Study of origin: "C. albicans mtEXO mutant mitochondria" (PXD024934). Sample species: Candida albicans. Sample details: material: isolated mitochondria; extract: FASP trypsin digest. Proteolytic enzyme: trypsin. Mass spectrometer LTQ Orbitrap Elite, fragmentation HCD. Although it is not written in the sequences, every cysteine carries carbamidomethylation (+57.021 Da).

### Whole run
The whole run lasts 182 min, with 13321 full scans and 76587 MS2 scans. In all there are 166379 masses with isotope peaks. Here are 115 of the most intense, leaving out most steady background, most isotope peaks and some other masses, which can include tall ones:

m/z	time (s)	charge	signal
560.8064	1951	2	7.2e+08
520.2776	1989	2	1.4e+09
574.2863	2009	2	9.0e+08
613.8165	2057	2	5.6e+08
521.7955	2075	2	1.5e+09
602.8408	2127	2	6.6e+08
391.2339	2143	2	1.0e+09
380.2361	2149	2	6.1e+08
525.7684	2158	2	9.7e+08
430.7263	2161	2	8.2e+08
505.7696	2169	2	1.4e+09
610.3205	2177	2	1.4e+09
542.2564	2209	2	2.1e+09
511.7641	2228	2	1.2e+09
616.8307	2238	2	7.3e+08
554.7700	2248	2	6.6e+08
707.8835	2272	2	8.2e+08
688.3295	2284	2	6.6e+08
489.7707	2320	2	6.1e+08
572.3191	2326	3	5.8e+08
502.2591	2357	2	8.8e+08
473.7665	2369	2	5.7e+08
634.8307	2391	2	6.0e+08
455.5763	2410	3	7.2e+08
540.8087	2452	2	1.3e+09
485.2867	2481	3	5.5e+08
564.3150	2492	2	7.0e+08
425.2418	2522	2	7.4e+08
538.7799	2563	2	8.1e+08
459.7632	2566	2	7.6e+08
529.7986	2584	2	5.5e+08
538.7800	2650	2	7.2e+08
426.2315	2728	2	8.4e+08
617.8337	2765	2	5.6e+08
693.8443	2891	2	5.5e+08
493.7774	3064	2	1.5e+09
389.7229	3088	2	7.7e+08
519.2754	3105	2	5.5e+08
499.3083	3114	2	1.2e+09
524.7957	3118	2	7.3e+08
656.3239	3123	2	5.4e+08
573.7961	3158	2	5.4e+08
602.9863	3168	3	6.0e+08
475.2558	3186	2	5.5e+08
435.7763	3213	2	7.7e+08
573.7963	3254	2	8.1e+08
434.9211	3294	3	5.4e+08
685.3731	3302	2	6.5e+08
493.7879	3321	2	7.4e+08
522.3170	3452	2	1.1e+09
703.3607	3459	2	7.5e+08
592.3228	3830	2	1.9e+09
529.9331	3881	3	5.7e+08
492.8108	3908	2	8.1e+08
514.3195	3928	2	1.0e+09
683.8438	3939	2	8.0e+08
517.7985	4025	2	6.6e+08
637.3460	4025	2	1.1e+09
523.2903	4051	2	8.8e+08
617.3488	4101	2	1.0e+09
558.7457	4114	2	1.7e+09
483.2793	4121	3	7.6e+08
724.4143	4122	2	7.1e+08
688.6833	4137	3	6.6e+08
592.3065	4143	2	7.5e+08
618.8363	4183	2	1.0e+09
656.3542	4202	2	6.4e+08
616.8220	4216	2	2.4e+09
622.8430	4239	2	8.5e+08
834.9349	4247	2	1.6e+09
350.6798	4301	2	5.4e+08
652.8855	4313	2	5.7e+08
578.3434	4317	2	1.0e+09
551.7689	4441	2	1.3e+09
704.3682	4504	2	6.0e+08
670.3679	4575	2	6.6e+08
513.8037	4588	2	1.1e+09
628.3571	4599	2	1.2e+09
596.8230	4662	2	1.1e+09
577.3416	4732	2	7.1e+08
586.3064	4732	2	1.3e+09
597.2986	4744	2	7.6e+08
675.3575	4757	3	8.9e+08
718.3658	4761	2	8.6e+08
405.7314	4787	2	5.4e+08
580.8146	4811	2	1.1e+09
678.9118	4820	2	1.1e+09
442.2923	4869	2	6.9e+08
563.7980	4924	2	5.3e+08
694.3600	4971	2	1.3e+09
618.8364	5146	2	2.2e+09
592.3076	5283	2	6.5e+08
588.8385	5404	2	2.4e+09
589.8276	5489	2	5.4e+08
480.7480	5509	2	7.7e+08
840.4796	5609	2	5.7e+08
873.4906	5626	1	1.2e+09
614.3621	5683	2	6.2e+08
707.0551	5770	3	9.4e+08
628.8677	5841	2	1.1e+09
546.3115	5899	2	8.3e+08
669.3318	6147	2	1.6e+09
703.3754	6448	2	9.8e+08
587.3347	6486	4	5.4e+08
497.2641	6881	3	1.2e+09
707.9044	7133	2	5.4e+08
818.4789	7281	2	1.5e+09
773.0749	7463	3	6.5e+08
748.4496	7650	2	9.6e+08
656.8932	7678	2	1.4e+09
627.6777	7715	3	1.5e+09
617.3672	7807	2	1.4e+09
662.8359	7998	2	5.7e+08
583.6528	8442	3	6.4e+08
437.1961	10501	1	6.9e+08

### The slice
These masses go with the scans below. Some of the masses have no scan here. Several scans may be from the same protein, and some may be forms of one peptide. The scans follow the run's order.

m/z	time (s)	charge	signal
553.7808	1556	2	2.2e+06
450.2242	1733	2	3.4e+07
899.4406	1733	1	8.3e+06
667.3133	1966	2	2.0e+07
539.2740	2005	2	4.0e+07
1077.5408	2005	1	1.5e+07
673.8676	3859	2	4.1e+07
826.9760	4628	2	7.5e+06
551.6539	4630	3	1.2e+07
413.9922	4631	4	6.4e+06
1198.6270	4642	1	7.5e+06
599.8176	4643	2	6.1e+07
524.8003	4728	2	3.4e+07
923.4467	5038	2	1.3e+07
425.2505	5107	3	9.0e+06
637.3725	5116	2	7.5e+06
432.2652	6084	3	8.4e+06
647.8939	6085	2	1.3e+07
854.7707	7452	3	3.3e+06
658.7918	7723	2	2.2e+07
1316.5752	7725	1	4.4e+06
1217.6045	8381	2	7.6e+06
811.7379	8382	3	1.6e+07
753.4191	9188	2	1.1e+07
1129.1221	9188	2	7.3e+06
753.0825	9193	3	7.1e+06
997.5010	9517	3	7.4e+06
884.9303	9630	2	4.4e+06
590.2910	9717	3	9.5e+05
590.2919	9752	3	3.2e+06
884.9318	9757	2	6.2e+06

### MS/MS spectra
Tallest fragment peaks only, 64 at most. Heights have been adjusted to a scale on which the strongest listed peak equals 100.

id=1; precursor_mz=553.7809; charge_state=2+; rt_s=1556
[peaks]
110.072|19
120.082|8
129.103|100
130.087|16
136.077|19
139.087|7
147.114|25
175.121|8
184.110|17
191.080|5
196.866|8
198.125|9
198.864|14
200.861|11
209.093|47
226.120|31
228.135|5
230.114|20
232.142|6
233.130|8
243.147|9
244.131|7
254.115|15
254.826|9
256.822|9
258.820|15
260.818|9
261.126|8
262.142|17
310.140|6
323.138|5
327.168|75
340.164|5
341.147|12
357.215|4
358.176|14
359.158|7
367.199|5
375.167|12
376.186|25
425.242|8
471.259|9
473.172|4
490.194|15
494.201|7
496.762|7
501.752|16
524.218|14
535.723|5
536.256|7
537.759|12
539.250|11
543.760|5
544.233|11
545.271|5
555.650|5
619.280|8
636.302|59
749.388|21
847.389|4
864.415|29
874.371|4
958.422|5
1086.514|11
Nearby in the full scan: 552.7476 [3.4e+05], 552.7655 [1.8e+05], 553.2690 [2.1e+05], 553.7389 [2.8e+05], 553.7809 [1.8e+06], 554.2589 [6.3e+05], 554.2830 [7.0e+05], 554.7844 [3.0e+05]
Assignment: NKDLPYNDK
Estimated probability: 99%
Protein: Small ribosomal subunit protein uS11m (CAALFM_C601980CA, A0A1D8PPR6)
Peak assignments:
129.103	y1-H2O
130.087	y1-NH3
136.077	immonium Y
147.114	y1
226.120	b2-NH3
243.147	b2
244.131	y2-H2O
261.126	y4-H2O++
262.142	y2
310.140	y5-NH3++
340.164	b3-H2O
341.147	b3-NH3
357.215	KDL internal
358.176	b3
359.158	y3-NH3
375.167	PYN internal
376.186	y3
471.259	b4
490.194	PYND internal
496.762	y8++
539.250	y4
545.271	precursor-NH3++
619.280	y5-NH3
636.302	y5
749.388	y6
847.389	y7-NH3
864.415	y7

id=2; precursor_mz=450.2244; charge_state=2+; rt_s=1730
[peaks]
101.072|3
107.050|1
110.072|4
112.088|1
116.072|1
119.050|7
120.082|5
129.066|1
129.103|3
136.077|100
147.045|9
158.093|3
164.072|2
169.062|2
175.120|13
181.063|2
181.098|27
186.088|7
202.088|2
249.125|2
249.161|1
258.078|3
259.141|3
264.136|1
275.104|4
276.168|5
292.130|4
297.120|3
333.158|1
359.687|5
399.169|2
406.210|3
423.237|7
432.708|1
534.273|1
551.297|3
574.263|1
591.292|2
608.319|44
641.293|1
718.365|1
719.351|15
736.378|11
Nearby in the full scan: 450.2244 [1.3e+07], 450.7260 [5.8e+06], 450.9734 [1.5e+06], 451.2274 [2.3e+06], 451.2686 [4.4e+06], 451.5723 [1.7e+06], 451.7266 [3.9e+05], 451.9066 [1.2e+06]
Assignment: YQGQFTR
Estimated probability: 99%
Protein: NADH-ubiquinone oxidoreductase B12 subunit (CAALFM_C108930CA, A0A1D8PEJ9)
Peak assignments:
101.072	immonium Q
112.088	immonium R-NH3
120.082	immonium F
136.077	immonium Y
158.093	y1-NH3
175.120	y1
186.088	QG internal
249.125	FT internal
259.141	y2-NH3
264.136	a2
275.104	b2-NH3
276.168	y2
292.130	b2
333.158	GQF internal
359.687	y6-H2O++
406.210	y3-NH3
423.237	y3
534.273	y4-NH3
551.297	y4
591.292	y5-NH3
608.319	y5
718.365	y6-H2O
719.351	y6-NH3
736.378	y6

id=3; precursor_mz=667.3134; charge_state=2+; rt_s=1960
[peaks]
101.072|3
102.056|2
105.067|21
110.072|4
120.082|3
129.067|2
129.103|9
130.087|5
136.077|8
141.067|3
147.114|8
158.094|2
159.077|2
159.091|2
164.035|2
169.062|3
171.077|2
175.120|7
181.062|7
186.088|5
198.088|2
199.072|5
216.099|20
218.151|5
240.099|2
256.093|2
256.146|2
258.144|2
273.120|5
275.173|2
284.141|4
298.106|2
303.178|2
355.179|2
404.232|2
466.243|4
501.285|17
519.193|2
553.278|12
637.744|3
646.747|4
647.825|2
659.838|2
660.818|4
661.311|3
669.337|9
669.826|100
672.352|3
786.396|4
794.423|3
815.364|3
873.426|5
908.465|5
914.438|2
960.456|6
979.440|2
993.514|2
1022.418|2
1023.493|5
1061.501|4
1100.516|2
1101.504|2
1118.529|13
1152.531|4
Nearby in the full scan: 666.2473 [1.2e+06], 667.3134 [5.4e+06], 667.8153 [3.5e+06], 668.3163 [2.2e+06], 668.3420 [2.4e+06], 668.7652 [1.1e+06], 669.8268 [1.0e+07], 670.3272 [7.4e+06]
Assignment: SQGTSSNGNPWAK
Estimated probability: 99%
Protein: NADH-ubiquinone oxidoreductase B12 subunit (CAALFM_C108930CA, A0A1D8PEJ9)
Peak assignments:
101.072	immonium Q
129.103	y1-H2O
130.087	y1-NH3
147.114	y1
159.091	immonium W
198.088	b2-H2O
199.072	b2-NH3
216.099	b2
218.151	y2
256.093	b3-NH3
273.120	b3
355.179	PWA internal
404.232	y3
501.285	y4
672.352	y6
786.396	y7
873.426	y8
960.456	y9
1061.501	y10
1100.516	y11-H2O
1101.504	y11-NH3
1118.529	y11

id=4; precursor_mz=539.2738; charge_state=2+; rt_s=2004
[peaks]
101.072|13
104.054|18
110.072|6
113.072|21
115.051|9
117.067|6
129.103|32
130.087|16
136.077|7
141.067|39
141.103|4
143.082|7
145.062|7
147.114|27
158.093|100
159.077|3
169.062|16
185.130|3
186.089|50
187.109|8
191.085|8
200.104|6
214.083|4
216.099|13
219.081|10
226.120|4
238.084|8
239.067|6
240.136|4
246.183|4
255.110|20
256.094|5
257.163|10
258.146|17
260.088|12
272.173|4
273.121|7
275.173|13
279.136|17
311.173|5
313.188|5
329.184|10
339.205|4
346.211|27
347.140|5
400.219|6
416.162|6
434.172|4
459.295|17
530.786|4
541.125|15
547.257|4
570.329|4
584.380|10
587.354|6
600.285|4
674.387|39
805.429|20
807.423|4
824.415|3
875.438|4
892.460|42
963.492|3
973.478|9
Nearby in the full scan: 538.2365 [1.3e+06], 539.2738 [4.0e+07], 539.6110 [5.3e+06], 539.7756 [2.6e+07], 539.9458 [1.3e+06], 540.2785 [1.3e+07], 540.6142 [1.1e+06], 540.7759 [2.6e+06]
Assignment: NASMSQLAQK
Estimated probability: 99%
Protein: Small ribosomal subunit protein uS11m (CAALFM_C601980CA, A0A1D8PPR6)
Peak assignments:
101.072	immonium Q
104.054	immonium M
129.103	y1-H2O
130.087	y1-NH3
141.067	AS-H2O internal
147.114	y1
158.093	a2
159.077	AS internal
169.062	b2-NH3
185.130	LA internal
186.089	b2
191.085	SM-CO internal
200.104	AQ internal
216.099	SQ internal
219.081	SM internal
255.110	b3-H2O
256.094	b3-NH3
257.163	y2-H2O
258.146	y2-NH3
273.121	b3
275.173	y2
313.188	QLA internal
329.184	y3-NH3
346.211	y3
347.140	MSQ internal
400.219	SQLA internal
434.172	SMSQ internal
459.295	y4
570.329	y5-NH3
587.354	y5
674.387	y6
805.429	y7
875.438	y8-NH3
892.460	y8
963.492	y9

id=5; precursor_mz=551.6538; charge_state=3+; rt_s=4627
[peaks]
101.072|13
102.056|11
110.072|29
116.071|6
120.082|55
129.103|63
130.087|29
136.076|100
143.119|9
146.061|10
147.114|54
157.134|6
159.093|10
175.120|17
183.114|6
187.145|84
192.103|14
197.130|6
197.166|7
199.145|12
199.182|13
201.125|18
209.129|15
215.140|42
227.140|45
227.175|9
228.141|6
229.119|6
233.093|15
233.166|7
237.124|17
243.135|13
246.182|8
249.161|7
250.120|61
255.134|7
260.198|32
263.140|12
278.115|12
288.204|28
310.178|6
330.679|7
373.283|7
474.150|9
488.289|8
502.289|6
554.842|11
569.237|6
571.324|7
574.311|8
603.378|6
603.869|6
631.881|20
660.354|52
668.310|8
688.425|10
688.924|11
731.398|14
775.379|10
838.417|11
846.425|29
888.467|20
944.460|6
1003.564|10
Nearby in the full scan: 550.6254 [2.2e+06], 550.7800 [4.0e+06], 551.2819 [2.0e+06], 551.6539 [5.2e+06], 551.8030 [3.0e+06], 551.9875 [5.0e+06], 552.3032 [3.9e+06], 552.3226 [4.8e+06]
Assignment: NYIGPHDKIELILK
Estimated probability: 99%
Protein: Small ribosomal subunit protein uS11m (CAALFM_C601980CA, A0A1D8PPR6)
Peak assignments:
102.056	immonium E
110.072	immonium H
129.103	y1-H2O
130.087	y1-NH3
136.076	immonium Y
147.114	y1
187.145	y3++
250.120	a2
260.198	y2
278.115	b2
373.283	y3
554.842	y9++
631.881	y11++
688.425	y12++
688.924	y12++ iso1

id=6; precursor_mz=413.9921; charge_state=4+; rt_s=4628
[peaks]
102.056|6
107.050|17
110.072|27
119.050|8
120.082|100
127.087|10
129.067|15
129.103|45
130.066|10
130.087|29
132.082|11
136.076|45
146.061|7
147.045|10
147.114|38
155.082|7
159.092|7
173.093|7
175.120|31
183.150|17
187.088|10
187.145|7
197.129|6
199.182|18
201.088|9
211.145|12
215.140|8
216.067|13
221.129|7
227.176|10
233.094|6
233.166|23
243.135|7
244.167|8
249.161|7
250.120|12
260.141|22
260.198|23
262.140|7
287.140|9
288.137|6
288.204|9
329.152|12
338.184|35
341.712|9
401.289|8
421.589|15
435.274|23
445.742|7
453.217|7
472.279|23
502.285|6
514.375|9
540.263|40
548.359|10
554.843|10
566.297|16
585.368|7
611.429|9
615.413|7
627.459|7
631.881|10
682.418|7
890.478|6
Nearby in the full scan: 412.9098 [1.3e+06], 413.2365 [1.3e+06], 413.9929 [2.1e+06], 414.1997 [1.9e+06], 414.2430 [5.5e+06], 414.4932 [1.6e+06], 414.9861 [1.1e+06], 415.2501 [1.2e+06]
Same neutral mass as scan 5, at another charge and at about the same time. Shared peaks include that scan's y1, y2, y3++, y9++ and y11++.
Assignment: NYIGPHDKIELILK
Estimated probability: 90%
Protein: Small ribosomal subunit protein uS11m (CAALFM_C601980CA, A0A1D8PPR6)
Peak assignments:
102.056	immonium E
110.072	immonium H
129.103	y1-H2O
130.087	y1-NH3
136.076	immonium Y
147.114	y1
187.145	y3++
250.120	a2
260.198	y2
421.589	y11+++
554.843	y9++
615.413	y5
631.881	y11++

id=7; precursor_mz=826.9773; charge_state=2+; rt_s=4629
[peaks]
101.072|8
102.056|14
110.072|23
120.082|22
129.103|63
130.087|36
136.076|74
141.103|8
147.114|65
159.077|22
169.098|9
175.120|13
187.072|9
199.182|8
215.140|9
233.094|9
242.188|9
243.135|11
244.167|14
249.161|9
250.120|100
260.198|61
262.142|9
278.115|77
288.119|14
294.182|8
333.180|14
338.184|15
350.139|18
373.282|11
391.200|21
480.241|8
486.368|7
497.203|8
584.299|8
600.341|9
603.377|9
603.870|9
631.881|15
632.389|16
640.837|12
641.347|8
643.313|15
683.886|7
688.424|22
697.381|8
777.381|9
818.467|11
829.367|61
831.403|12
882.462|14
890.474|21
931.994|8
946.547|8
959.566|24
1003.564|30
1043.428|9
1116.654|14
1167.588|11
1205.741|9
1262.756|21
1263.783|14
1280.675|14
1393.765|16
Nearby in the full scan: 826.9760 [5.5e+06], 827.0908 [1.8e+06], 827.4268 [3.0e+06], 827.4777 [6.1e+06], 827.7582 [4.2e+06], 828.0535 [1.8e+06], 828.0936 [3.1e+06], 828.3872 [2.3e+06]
The same neutral mass as scan 5, in a different charge state and at about the same time. The peaks in common include scan 5's b2, y1, y2, y3, y11++ and y12++.
Assignment: NYIGPHDKIELILK
Estimated probability: 99%
Protein: Small ribosomal subunit protein uS11m (CAALFM_C601980CA, A0A1D8PPR6)
Peak assignments:
102.056	immonium E
110.072	immonium H
129.103	y1-H2O
130.087	y1-NH3
136.076	immonium Y
147.114	y1
215.140	IE-CO internal
242.188	y2-H2O
243.135	IE internal
250.120	a2
260.198	y2
278.115	b2
373.282	y3
391.200	b3
486.368	y4
584.299	b10++
631.881	y11++
640.837	b11++
688.424	y12++
697.381	b12++
818.467	precursor-NH3++
1167.588	b10
1205.741	y10
1262.756	y11
1280.675	b11
1393.765	b12

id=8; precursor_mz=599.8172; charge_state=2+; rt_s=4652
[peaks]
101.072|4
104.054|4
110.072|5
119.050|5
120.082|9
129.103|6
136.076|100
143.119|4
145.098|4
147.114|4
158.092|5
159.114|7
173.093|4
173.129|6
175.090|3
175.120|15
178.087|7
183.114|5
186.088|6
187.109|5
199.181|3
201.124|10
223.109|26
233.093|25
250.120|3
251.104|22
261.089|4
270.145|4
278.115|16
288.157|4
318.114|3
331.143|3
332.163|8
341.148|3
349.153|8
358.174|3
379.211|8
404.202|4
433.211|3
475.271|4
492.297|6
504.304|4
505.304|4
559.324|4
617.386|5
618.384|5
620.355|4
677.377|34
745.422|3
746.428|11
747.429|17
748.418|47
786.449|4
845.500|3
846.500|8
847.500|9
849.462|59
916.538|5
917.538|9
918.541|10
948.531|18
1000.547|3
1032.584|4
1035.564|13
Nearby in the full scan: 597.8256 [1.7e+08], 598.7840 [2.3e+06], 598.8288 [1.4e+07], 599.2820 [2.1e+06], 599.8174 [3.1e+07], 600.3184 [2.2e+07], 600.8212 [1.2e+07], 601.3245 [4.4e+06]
Assignment: YSVTAGQLGFR
Estimated probability: 99%
Protein: Small ribosomal subunit protein uS11m (CAALFM_C601980CA, A0A1D8PPR6)
Peak assignments:
101.072	immonium Q
120.082	immonium F
136.076	immonium Y
145.098	TA-CO internal
158.092	y1-NH3
159.114	SV-CO internal
173.093	TA internal
173.129	VT-CO internal
175.120	y1
183.114	VT-H2O internal
186.088	GQ internal
187.109	SV internal
201.124	VT internal
223.109	a2
233.093	b2-H2O
251.104	b2
270.145	SVT-H2O internal
288.157	SVT internal
332.163	b3-H2O
358.174	TAGQ internal
379.211	y3
433.211	b4-H2O
475.271	y4-NH3
492.297	y4
620.355	y5
677.377	y6
748.418	y7
849.462	y8
948.531	y9
1035.564	y10

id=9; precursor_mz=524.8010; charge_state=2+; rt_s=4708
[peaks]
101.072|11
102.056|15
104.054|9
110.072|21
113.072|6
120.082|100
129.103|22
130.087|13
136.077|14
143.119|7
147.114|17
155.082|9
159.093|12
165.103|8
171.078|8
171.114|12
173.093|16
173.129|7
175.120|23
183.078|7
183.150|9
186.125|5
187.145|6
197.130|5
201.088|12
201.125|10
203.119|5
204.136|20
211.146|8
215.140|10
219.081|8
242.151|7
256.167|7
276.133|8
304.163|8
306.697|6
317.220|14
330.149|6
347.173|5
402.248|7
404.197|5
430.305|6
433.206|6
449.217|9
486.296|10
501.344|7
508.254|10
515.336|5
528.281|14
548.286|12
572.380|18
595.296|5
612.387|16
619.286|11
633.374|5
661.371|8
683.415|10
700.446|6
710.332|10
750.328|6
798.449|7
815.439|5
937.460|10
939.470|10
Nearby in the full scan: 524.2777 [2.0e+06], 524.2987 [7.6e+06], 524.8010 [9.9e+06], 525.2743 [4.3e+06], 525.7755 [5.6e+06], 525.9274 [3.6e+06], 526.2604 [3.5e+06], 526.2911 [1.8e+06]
Assignment: EAFQAALLGK at M+1
Estimated probability: 99%
Protein: Small ribosomal subunit protein uS11m (CAALFM_C601980CA, A0A1D8PPR6)
Peak assignments:
101.072	immonium Q
102.056	a1
120.082	immonium F
129.103	y1-H2O
130.087	y1-NH3
147.114	y1
173.093	a2
183.078	b2-H2O
186.125	y2-H2O
201.088	b2
204.136	y2
256.167	AAL internal
317.220	y3
330.149	b3-H2O
347.173	AFQ internal
430.305	y4
501.344	y5
572.380	y6
683.415	y7-NH3
700.446	y7

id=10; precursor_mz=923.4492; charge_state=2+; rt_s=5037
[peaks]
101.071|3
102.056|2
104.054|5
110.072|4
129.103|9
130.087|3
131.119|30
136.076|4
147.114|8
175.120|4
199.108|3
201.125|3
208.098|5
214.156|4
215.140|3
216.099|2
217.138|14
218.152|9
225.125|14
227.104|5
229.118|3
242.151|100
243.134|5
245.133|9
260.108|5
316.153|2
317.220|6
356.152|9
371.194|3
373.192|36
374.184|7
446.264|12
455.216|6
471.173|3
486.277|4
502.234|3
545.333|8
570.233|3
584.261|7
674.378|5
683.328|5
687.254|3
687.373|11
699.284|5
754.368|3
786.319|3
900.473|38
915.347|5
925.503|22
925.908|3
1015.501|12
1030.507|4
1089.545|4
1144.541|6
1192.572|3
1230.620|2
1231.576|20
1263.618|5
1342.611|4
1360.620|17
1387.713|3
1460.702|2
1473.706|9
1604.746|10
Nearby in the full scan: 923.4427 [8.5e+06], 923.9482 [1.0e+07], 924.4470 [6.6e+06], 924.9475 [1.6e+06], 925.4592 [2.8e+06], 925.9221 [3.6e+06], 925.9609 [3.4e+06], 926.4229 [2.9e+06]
Assignment: LQMLESEDPEEVEVAK
Estimated probability: 99%
Protein: DNA-directed RNA polymerase (RPO41, A0A1D8PCA4)
Peak assignments:
101.071	immonium Q
102.056	immonium E
104.054	immonium M
129.103	y1-H2O
130.087	y1-NH3
147.114	y1
199.108	PE-CO internal
201.125	y2-NH3
214.156	a2
215.140	LE-CO internal
217.138	ML-CO internal
218.152	y2
225.125	b2-NH3
227.104	PE internal
229.118	EV internal
242.151	b2
243.134	LE internal
245.133	ML internal
260.108	QM internal
317.220	y3
373.192	b3
446.264	y4
455.216	PEEV internal
471.173	EDPE internal
486.277	b4
502.234	QMLE internal
545.333	y5
584.261	PEEVE internal
674.378	y6
683.328	PEEVEV internal
900.473	y8
1015.501	y9
1144.541	y10
1231.576	y11
1342.611	y12-H2O
1360.620	y12
1473.706	y13
1604.746	y14

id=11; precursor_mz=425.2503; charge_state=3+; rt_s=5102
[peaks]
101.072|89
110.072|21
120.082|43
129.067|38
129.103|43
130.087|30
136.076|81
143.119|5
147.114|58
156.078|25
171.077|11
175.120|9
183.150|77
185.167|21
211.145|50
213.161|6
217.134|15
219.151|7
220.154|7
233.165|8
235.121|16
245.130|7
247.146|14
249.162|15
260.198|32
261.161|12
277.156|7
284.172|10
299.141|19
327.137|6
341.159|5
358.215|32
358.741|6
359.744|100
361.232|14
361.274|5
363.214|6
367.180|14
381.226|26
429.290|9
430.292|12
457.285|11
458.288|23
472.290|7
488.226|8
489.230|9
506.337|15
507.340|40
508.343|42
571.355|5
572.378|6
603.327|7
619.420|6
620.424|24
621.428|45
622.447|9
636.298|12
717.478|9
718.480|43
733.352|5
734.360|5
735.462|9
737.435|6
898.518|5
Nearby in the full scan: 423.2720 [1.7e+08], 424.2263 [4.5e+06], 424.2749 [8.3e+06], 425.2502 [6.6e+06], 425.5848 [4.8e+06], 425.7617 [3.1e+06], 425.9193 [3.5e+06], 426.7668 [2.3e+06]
Assignment: VLYYLQLPHK
Estimated probability: 99%
Protein: Small ribosomal subunit protein uS11m (CAALFM_C601980CA, A0A1D8PPR6)
Peak assignments:
101.072	immonium Q
110.072	immonium H
129.103	y1-H2O
130.087	y1-NH3
136.076	immonium Y
147.114	y1
185.167	a2
213.161	b2
284.172	y2
358.215	b3-H2O
363.214	y3-H2O
381.226	y3
735.462	y6
898.518	y7

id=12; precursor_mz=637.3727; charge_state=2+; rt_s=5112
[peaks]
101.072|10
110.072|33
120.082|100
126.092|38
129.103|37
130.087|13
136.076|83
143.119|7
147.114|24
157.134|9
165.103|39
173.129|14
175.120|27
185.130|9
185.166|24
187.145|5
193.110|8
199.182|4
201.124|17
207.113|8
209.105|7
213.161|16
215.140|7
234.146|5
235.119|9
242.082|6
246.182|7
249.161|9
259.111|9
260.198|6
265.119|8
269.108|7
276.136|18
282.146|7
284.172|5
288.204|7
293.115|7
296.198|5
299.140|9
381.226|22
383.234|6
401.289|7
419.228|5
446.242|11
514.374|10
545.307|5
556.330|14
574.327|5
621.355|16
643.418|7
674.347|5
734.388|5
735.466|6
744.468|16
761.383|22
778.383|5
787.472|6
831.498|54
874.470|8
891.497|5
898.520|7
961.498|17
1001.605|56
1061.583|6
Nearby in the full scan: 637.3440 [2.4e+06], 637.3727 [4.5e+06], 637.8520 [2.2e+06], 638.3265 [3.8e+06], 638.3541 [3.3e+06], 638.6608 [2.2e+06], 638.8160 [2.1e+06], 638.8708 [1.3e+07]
Same neutral mass as scan 11, at another charge and at about the same time. Recurring here: that scan's b2, y1, y2, y3 and y7.
Assignment: VLYYLQLPHK
Estimated probability: 99%
Protein: Small ribosomal subunit protein uS11m (CAALFM_C601980CA, A0A1D8PPR6)
Peak assignments:
101.072	immonium Q
110.072	immonium H
129.103	y1-H2O
130.087	y1-NH3
136.076	immonium Y
147.114	y1
185.166	a2
213.161	b2
284.172	y2
381.226	y3
898.520	y7
1061.583	y8
Probable co-eluting peptide: LSISISEAEVAR [z=2] - y1 175.120, b2 201.124, y5 545.307, y6 674.347, y7 761.383, y8 874.470, y9 961.498

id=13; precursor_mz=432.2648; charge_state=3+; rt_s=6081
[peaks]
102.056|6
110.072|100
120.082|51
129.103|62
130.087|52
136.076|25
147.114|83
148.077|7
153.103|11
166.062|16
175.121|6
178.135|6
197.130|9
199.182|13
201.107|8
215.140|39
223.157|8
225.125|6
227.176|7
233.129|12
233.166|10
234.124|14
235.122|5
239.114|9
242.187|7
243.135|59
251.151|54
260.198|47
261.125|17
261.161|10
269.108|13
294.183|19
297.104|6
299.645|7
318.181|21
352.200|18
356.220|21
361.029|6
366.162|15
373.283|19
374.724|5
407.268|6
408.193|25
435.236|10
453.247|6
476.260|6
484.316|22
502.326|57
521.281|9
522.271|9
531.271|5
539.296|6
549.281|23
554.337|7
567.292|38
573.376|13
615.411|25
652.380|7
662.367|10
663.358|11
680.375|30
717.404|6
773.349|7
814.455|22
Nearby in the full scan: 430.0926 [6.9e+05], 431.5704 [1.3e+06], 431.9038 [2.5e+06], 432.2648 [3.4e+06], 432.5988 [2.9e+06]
Assignment: LHTTNLIELLK
Estimated probability: 99%
Protein: DNA-directed RNA polymerase (RPO41, A0A1D8PCA4)
Peak assignments:
102.056	immonium E
110.072	immonium H
129.103	y1-H2O
130.087	y1-NH3
147.114	y1
199.182	LI-CO internal
215.140	IE-CO internal
223.157	a2
225.125	IE-H2O internal
227.176	LI internal
239.114	HT internal
242.187	y2-H2O
243.135	IE internal
251.151	b2
260.198	y2
352.200	b3
356.220	LIE internal
373.283	y3
435.236	b4-H2O
453.247	b4
484.316	y4-H2O
502.326	y4
539.296	a5
549.281	b5-H2O
567.292	b5
615.411	y5
652.380	a6
662.367	b6-H2O
680.375	b6
Probable co-eluting peptide: LPMHPYFIFK [z=3] - y2 294.183, y3 407.268, y4 554.337, y5 717.404, y6 814.455

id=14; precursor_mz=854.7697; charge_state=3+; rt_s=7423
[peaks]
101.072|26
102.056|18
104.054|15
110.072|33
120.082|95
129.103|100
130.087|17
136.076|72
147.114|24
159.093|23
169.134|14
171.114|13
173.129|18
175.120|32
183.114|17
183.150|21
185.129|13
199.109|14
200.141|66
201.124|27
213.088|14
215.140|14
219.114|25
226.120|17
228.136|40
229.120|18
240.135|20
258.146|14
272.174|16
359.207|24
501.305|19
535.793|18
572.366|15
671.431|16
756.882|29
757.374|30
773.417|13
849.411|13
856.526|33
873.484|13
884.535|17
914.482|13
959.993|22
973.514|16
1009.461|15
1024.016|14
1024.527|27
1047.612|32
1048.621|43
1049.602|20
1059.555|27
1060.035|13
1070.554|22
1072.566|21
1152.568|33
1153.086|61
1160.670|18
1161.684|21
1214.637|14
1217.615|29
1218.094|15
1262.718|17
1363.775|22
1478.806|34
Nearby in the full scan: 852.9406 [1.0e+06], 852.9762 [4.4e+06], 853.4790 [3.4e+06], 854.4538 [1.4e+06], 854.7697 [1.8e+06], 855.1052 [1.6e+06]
Assignment: KEWAEALN[Deamidated]RPVQIADELYMER
Estimated probability: 25%
Other candidates: KEWAEALNRPVQ[Deamidated]IADELYMER (prob. 15%); KEWAEALNRPVQIADELYMER at M+1 (prob. 5%); something else (prob. 55%)
Protein: DNA-directed RNA polymerase (RPO41, A0A1D8PCA4), if the peptide is right
Peak assignments, assuming the first:
101.072	immonium Q
102.056	immonium E
104.054	immonium M
136.076	immonium Y
159.093	immonium W
175.120	y1
240.135	b2-H2O
258.146	b2
959.993	y16++
1060.035	y18++
1153.086	y19++

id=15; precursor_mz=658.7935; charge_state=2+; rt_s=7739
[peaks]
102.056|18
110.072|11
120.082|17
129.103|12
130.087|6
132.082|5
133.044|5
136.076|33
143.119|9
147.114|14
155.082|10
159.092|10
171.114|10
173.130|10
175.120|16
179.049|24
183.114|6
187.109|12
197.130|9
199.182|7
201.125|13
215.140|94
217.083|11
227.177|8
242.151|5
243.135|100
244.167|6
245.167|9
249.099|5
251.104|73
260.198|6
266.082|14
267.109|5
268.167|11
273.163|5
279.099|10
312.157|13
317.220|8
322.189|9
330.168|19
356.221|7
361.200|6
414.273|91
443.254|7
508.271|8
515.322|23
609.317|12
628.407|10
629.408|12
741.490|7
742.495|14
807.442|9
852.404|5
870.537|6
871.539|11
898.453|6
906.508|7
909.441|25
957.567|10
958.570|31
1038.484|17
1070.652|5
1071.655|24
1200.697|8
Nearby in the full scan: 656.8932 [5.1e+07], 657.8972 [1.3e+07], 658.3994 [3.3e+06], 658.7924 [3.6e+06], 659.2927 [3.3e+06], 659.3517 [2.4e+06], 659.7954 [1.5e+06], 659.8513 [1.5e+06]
Assignment: DYEGGWTFWR
Estimated probability: 99%
Protein: Cell-surface associated glycoprotein DFI1 (DFI1, Q5AFI4)
Peak assignments:
102.056	immonium E
120.082	immonium F
136.076	immonium Y
159.092	immonium W
175.120	y1
251.104	a2
279.099	b2
361.200	y2
508.271	y3
609.317	y4
909.441	y7
1038.484	y8

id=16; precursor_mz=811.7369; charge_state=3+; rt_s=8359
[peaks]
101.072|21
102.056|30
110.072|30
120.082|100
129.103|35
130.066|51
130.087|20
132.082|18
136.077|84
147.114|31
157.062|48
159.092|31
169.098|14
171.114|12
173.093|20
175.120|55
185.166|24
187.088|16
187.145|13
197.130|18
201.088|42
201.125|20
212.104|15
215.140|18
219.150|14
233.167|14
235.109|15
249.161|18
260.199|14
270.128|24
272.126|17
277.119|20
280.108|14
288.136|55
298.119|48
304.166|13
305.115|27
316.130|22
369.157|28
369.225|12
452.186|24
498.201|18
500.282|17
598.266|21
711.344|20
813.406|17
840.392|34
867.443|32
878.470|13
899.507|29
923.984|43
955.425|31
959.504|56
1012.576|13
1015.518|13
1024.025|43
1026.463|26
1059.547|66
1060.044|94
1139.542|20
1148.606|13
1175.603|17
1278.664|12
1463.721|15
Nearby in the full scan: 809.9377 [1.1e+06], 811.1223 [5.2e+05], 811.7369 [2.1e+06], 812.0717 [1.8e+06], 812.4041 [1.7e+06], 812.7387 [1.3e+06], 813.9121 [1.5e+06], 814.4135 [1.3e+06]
Assignment: EWAEALNRPVQIADELYMER
Estimated probability: 99%
Protein: DNA-directed RNA polymerase (RPO41, A0A1D8PCA4)
Peak assignments:
101.072	immonium Q
102.056	a1
136.077	immonium Y
159.092	immonium W
173.093	AE-CO internal
175.120	y1
197.130	PV internal
201.088	AE internal
272.126	AEA internal
288.136	a2
298.119	b2-H2O
304.166	y2
316.130	b2
369.157	b3-H2O
498.201	b4-H2O
598.266	y4
711.344	y5
840.392	y6
867.443	y14++
923.984	y15++
955.425	y7
959.504	y16++
1015.518	y17-NH3++
1024.025	y17++
1026.463	y8
1059.547	y18++
1060.044	y18++ iso1
1139.542	y9
1148.606	b10-H2O
1463.721	y12

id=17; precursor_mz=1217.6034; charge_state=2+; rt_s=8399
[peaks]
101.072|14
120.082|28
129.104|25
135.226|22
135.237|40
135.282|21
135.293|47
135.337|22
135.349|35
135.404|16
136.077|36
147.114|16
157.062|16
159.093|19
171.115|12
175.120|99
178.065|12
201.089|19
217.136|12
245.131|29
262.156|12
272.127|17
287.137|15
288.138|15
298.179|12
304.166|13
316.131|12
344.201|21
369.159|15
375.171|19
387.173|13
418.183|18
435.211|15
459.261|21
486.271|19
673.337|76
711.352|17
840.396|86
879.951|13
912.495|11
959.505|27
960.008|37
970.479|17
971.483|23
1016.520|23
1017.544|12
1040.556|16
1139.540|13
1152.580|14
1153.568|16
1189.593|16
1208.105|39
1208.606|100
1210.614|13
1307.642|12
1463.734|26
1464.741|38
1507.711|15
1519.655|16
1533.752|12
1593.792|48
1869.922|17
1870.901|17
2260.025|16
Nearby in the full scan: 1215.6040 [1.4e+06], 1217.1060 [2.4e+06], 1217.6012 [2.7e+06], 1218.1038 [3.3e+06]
Assignment: EWAEALNRPVQIADELYMER at M+1
Estimated probability: 99%
Protein: DNA-directed RNA polymerase (RPO41, A0A1D8PCA4)
Peak assignments:
101.072	immonium Q
136.077	immonium Y
159.093	immonium W
175.120	y1
201.089	AE internal
272.127	AEA internal
287.137	y2-NH3
288.138	a2
304.166	y2
316.131	b2
369.159	b3-H2O
387.173	b3
418.183	y3-NH3
435.211	y3
711.352	y5
840.396	y6
959.505	y16++
960.008	y16++ iso1
970.479	b8
971.483	b8 iso1
1139.540	y9
1152.580	y19++
1208.105	precursor-H2O++
1208.606	precursor-NH3++
1463.734	y12
1464.741	y12 iso1
1593.792	b14

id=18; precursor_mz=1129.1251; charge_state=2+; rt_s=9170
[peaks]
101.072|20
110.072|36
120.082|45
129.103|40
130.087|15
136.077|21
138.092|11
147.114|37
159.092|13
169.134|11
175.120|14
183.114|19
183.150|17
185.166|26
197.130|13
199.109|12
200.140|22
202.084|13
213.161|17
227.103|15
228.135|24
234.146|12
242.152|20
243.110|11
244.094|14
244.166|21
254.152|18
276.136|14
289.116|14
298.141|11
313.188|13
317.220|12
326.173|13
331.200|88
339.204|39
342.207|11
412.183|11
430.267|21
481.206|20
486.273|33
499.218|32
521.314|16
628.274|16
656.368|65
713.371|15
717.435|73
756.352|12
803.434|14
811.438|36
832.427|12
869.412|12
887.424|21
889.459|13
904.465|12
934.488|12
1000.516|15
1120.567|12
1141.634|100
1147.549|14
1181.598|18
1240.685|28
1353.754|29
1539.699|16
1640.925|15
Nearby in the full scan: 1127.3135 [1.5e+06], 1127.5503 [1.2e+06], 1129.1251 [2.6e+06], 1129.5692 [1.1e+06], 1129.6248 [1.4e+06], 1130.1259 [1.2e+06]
Assignment: QVSNSFQILVPIQFPEVPSK
Estimated probability: 99%
Protein: DNA-directed RNA polymerase (RPO41, A0A1D8PCA4)
Peak assignments:
101.072	a1
120.082	immonium F
129.103	y1-H2O
130.087	y1-NH3
147.114	y1
169.134	VP-CO internal
185.166	LV-CO internal
197.130	VP internal
199.109	PE-CO internal
200.140	a2
202.084	SN internal
213.161	LV internal
227.103	PE internal
228.135	b2
234.146	y2
242.152	QI internal
276.136	FQ internal
289.116	SNS internal
298.141	b3-NH3
313.188	y3-H2O
326.173	PEV internal
331.200	y3
339.204	PIQ internal
412.183	b4-NH3
430.267	y4
486.273	PIQF internal
499.218	b5-NH3
656.368	y6
803.434	y7
887.424	b8-NH3
904.465	b8
1000.516	b9-NH3
1141.634	y10
1240.685	y11

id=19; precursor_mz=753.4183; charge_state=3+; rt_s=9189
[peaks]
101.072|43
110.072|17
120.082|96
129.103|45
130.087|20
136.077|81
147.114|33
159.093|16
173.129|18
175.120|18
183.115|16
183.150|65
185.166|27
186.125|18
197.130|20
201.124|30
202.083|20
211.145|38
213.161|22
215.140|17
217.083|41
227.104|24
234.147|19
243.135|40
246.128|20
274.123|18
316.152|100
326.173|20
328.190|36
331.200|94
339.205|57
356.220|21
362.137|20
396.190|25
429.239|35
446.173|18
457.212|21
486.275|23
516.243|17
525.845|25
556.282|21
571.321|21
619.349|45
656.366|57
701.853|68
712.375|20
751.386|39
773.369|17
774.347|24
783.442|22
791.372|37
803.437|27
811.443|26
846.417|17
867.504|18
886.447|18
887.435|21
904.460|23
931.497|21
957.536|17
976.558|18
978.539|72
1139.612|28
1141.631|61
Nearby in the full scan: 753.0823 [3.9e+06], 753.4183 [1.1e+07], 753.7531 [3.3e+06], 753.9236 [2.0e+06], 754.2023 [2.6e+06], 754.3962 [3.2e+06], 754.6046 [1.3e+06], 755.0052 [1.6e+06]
Assignment: QVSNSFQILVPIQFPEVPSK at M+1
Estimated probability: 99%
Protein: DNA-directed RNA polymerase (RPO41, A0A1D8PCA4)
Peak assignments:
101.072	a1
120.082	immonium F
129.103	y1-H2O
130.087	y1-NH3
147.114	y1
234.147	y2
326.173	PEV internal
331.200	y3
339.205	PIQ internal
486.275	PIQF internal
516.243	b5
571.321	y10++
656.366	y6
712.375	PIQFPE internal
773.369	b7-H2O
774.347	b7-NH3
791.372	b7
803.437	y7
886.447	b8-H2O
887.435	b8-NH3
904.460	b8
931.497	y8
1141.631	y10

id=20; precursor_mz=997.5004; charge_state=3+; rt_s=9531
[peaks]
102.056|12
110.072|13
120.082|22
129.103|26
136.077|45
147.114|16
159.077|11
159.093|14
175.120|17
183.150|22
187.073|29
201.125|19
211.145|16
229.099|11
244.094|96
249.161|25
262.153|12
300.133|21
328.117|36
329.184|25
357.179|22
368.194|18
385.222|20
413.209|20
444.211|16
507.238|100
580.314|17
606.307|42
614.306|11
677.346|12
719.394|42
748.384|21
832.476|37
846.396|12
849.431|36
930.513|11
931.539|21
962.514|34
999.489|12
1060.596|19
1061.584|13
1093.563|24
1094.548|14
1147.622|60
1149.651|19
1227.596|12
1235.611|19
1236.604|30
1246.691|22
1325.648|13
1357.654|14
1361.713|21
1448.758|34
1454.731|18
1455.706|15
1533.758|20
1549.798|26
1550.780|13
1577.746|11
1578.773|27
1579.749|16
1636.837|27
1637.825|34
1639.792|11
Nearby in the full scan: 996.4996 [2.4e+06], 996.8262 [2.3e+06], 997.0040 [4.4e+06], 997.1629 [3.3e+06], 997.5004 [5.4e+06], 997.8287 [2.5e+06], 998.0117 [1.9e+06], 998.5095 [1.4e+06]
Assignment: no peptide assigned
Part of the spectrum fits: DAGLSTSDVSEVILVGGMSR [z=2] - y1 175.120, b2 187.073, b3 244.094, y2 262.153, b4 357.179, b5 444.211, y5 507.238, y6 606.307, y8 832.476, y9 931.539, y13 1361.713, y15 1549.798

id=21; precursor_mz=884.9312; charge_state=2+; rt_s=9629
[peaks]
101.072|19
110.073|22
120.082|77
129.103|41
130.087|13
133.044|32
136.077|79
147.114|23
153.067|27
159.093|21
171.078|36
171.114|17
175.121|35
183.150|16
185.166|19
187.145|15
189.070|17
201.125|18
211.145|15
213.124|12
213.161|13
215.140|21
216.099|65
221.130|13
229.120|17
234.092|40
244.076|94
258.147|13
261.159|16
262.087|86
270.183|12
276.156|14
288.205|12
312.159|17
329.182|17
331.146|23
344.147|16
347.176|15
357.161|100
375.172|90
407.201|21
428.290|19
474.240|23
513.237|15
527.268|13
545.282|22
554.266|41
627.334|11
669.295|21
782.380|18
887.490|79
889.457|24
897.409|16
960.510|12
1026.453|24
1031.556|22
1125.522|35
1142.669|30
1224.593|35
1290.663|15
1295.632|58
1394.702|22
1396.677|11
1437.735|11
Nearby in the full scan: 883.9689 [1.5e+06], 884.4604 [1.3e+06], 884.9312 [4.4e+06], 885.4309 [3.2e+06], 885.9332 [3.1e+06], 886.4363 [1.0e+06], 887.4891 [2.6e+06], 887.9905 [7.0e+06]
Assignment: CTLVAVVEDLDFMEK
Estimated probability: 99%
Protein: Small ribosomal subunit protein uS11m (CAALFM_C601980CA, A0A1D8PPR6)
Peak assignments:
120.082	immonium F
129.103	y1-H2O
130.087	y1-NH3
133.044	a1
147.114	y1
171.114	VA internal
185.166	LV-CO internal
187.145	TL-CO internal
201.125	VE-CO internal
213.161	LV internal
215.140	TL internal
229.120	VE internal
234.092	a2
244.076	b2-H2O
258.147	y2-H2O
262.087	b2
270.183	VAV internal
276.156	y2
344.147	VED internal
347.176	a3
357.161	b3-H2O
375.172	b3
407.201	y3
474.240	b4
527.268	b5-H2O
545.282	b5
554.266	y4
669.295	y5
782.380	y6
897.409	y7
1026.453	y8
1125.522	y9
1224.593	y10
1295.632	y11
1394.702	y12

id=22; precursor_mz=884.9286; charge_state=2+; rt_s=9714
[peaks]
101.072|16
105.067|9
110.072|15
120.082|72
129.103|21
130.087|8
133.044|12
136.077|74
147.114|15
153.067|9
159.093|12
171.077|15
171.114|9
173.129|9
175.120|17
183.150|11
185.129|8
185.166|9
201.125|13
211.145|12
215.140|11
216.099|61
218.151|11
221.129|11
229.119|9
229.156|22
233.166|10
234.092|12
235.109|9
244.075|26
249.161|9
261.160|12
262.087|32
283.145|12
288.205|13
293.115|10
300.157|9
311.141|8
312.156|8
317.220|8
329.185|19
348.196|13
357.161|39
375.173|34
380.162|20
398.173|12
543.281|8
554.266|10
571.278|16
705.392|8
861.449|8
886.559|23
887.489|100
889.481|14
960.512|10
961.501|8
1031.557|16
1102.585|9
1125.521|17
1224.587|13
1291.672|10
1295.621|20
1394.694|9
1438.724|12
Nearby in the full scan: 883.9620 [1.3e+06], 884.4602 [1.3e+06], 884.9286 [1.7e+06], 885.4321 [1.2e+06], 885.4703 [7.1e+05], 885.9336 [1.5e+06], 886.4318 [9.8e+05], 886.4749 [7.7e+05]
Same precursor as scan 21. The peaks in common include that scan's b2, b3, y1, y4, y9, y10, y11 and y12.
Assignment: CTLVAVVEDLDFMEK
Estimated probability: 90%
Protein: Small ribosomal subunit protein uS11m (CAALFM_C601980CA, A0A1D8PPR6)
Peak assignments:
120.082	immonium F
129.103	y1-H2O
130.087	y1-NH3
133.044	a1
147.114	y1
234.092	a2
244.075	b2-H2O
262.087	b2
357.161	b3-H2O
375.173	b3
554.266	y4
1125.521	y9
1224.587	y10
1295.621	y11
1394.694	y12

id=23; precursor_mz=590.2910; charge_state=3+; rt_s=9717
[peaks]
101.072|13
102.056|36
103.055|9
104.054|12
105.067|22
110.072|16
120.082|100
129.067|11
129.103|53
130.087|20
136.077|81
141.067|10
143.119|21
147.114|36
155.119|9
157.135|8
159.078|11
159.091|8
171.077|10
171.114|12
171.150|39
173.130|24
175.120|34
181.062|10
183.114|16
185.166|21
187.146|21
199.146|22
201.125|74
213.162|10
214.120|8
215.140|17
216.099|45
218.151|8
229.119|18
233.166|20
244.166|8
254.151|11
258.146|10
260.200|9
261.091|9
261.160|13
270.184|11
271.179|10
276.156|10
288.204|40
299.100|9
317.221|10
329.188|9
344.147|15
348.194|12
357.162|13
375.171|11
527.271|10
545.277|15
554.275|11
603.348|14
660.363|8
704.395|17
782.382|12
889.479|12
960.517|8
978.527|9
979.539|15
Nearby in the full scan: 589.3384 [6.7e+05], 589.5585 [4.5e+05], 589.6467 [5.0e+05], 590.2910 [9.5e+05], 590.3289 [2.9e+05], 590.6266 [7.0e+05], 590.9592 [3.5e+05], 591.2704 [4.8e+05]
The same neutral mass as scan 21, in a different charge state. Recurring here: that scan's b3, b5, y1, y2, y4 and y6.
Assignment: CTLVAVVEDLDFMEK
Estimated probability: 90%
Protein: Small ribosomal subunit protein uS11m (CAALFM_C601980CA, A0A1D8PPR6)
Peak assignments:
102.056	immonium E
104.054	immonium M
120.082	immonium F
129.103	y1-H2O
130.087	y1-NH3
147.114	y1
258.146	y2-H2O
270.184	VAV internal
276.156	y2
344.147	VED internal
357.162	b3-H2O
375.171	b3
527.271	b5-H2O
545.277	b5
554.275	y4
782.382	y6

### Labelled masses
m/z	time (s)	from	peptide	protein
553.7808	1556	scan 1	NKDLPYNDK	Small ribosomal subunit protein uS11m (A0A1D8PPR6)
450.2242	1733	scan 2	YQGQFTR	NADH-ubiquinone oxidoreductase B12 subunit (A0A1D8PEJ9)
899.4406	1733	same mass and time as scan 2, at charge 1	YQGQFTR	NADH-ubiquinone oxidoreductase B12 subunit (A0A1D8PEJ9)
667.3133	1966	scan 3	SQGTSSNGNPWAK	NADH-ubiquinone oxidoreductase B12 subunit (A0A1D8PEJ9)
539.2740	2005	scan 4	NASMSQLAQK	Small ribosomal subunit protein uS11m (A0A1D8PPR6)
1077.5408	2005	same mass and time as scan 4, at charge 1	NASMSQLAQK	Small ribosomal subunit protein uS11m (A0A1D8PPR6)
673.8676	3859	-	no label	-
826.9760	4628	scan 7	NYIGPHDKIELILK	Small ribosomal subunit protein uS11m (A0A1D8PPR6)
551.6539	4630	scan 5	NYIGPHDKIELILK	Small ribosomal subunit protein uS11m (A0A1D8PPR6)
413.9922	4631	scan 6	NYIGPHDKIELILK	Small ribosomal subunit protein uS11m (A0A1D8PPR6)
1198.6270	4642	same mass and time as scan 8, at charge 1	YSVTAGQLGFR	Small ribosomal subunit protein uS11m (A0A1D8PPR6)
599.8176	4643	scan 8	YSVTAGQLGFR	Small ribosomal subunit protein uS11m (A0A1D8PPR6)
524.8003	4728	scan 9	EAFQAALLGK at M+1	Small ribosomal subunit protein uS11m (A0A1D8PPR6)
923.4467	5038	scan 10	LQMLESEDPEEVEVAK	RPO41
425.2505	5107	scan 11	VLYYLQLPHK	Small ribosomal subunit protein uS11m (A0A1D8PPR6)
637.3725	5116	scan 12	VLYYLQLPHK	Small ribosomal subunit protein uS11m (A0A1D8PPR6)
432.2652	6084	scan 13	LHTTNLIELLK	RPO41
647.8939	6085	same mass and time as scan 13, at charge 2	LHTTNLIELLK	RPO41
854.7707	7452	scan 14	KEWAEALN[Deamidated]RPVQIADELYMER (only a guess)	RPO41, if the peptide is right
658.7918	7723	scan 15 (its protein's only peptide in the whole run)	DYEGGWTFWR	DFI1 (rests on one peptide)
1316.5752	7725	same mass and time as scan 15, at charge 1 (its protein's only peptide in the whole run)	DYEGGWTFWR	DFI1 (rests on one peptide)
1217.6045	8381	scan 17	EWAEALNRPVQIADELYMER at M+1	RPO41
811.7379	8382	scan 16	EWAEALNRPVQIADELYMER	RPO41
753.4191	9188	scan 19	QVSNSFQILVPIQFPEVPSK at M+1	RPO41
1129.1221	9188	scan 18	QVSNSFQILVPIQFPEVPSK	RPO41
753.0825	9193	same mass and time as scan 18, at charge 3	QVSNSFQILVPIQFPEVPSK	RPO41
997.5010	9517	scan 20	no label	-
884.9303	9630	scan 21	CTLVAVVEDLDFMEK	Small ribosomal subunit protein uS11m (A0A1D8PPR6)
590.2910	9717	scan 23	CTLVAVVEDLDFMEK	Small ribosomal subunit protein uS11m (A0A1D8PPR6)
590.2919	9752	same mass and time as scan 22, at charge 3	CTLVAVVEDLDFMEK	Small ribosomal subunit protein uS11m (A0A1D8PPR6)
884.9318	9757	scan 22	CTLVAVVEDLDFMEK	Small ribosomal subunit protein uS11m (A0A1D8PPR6)

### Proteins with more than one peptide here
- Scans 1, 4, 5, 6, 7, 8, 9, 11, 12, 21, 22 and 23: 7 peptides of Small ribosomal subunit protein uS11m (CAALFM_C601980CA, A0A1D8PPR6). These scans cover residues 49-58, 84-117, 120-130, 155-168 and 175-184 of its 215 residues.
- Scans 2 and 3: 2 peptides of NADH-ubiquinone oxidoreductase B12 subunit (CAALFM_C108930CA, A0A1D8PEJ9). These scans cover residues 9-21 and 27-33 of its 74 residues.
- Scans 10, 13, 16, 17, 18 and 19: 4 peptides of DNA-directed RNA polymerase (RPO41, A0A1D8PCA4). These scans cover residues 1165-1175, 1207-1226, 1229-1244 and 1265-1284 of its 1300 residues. Scan 14 may belong here too.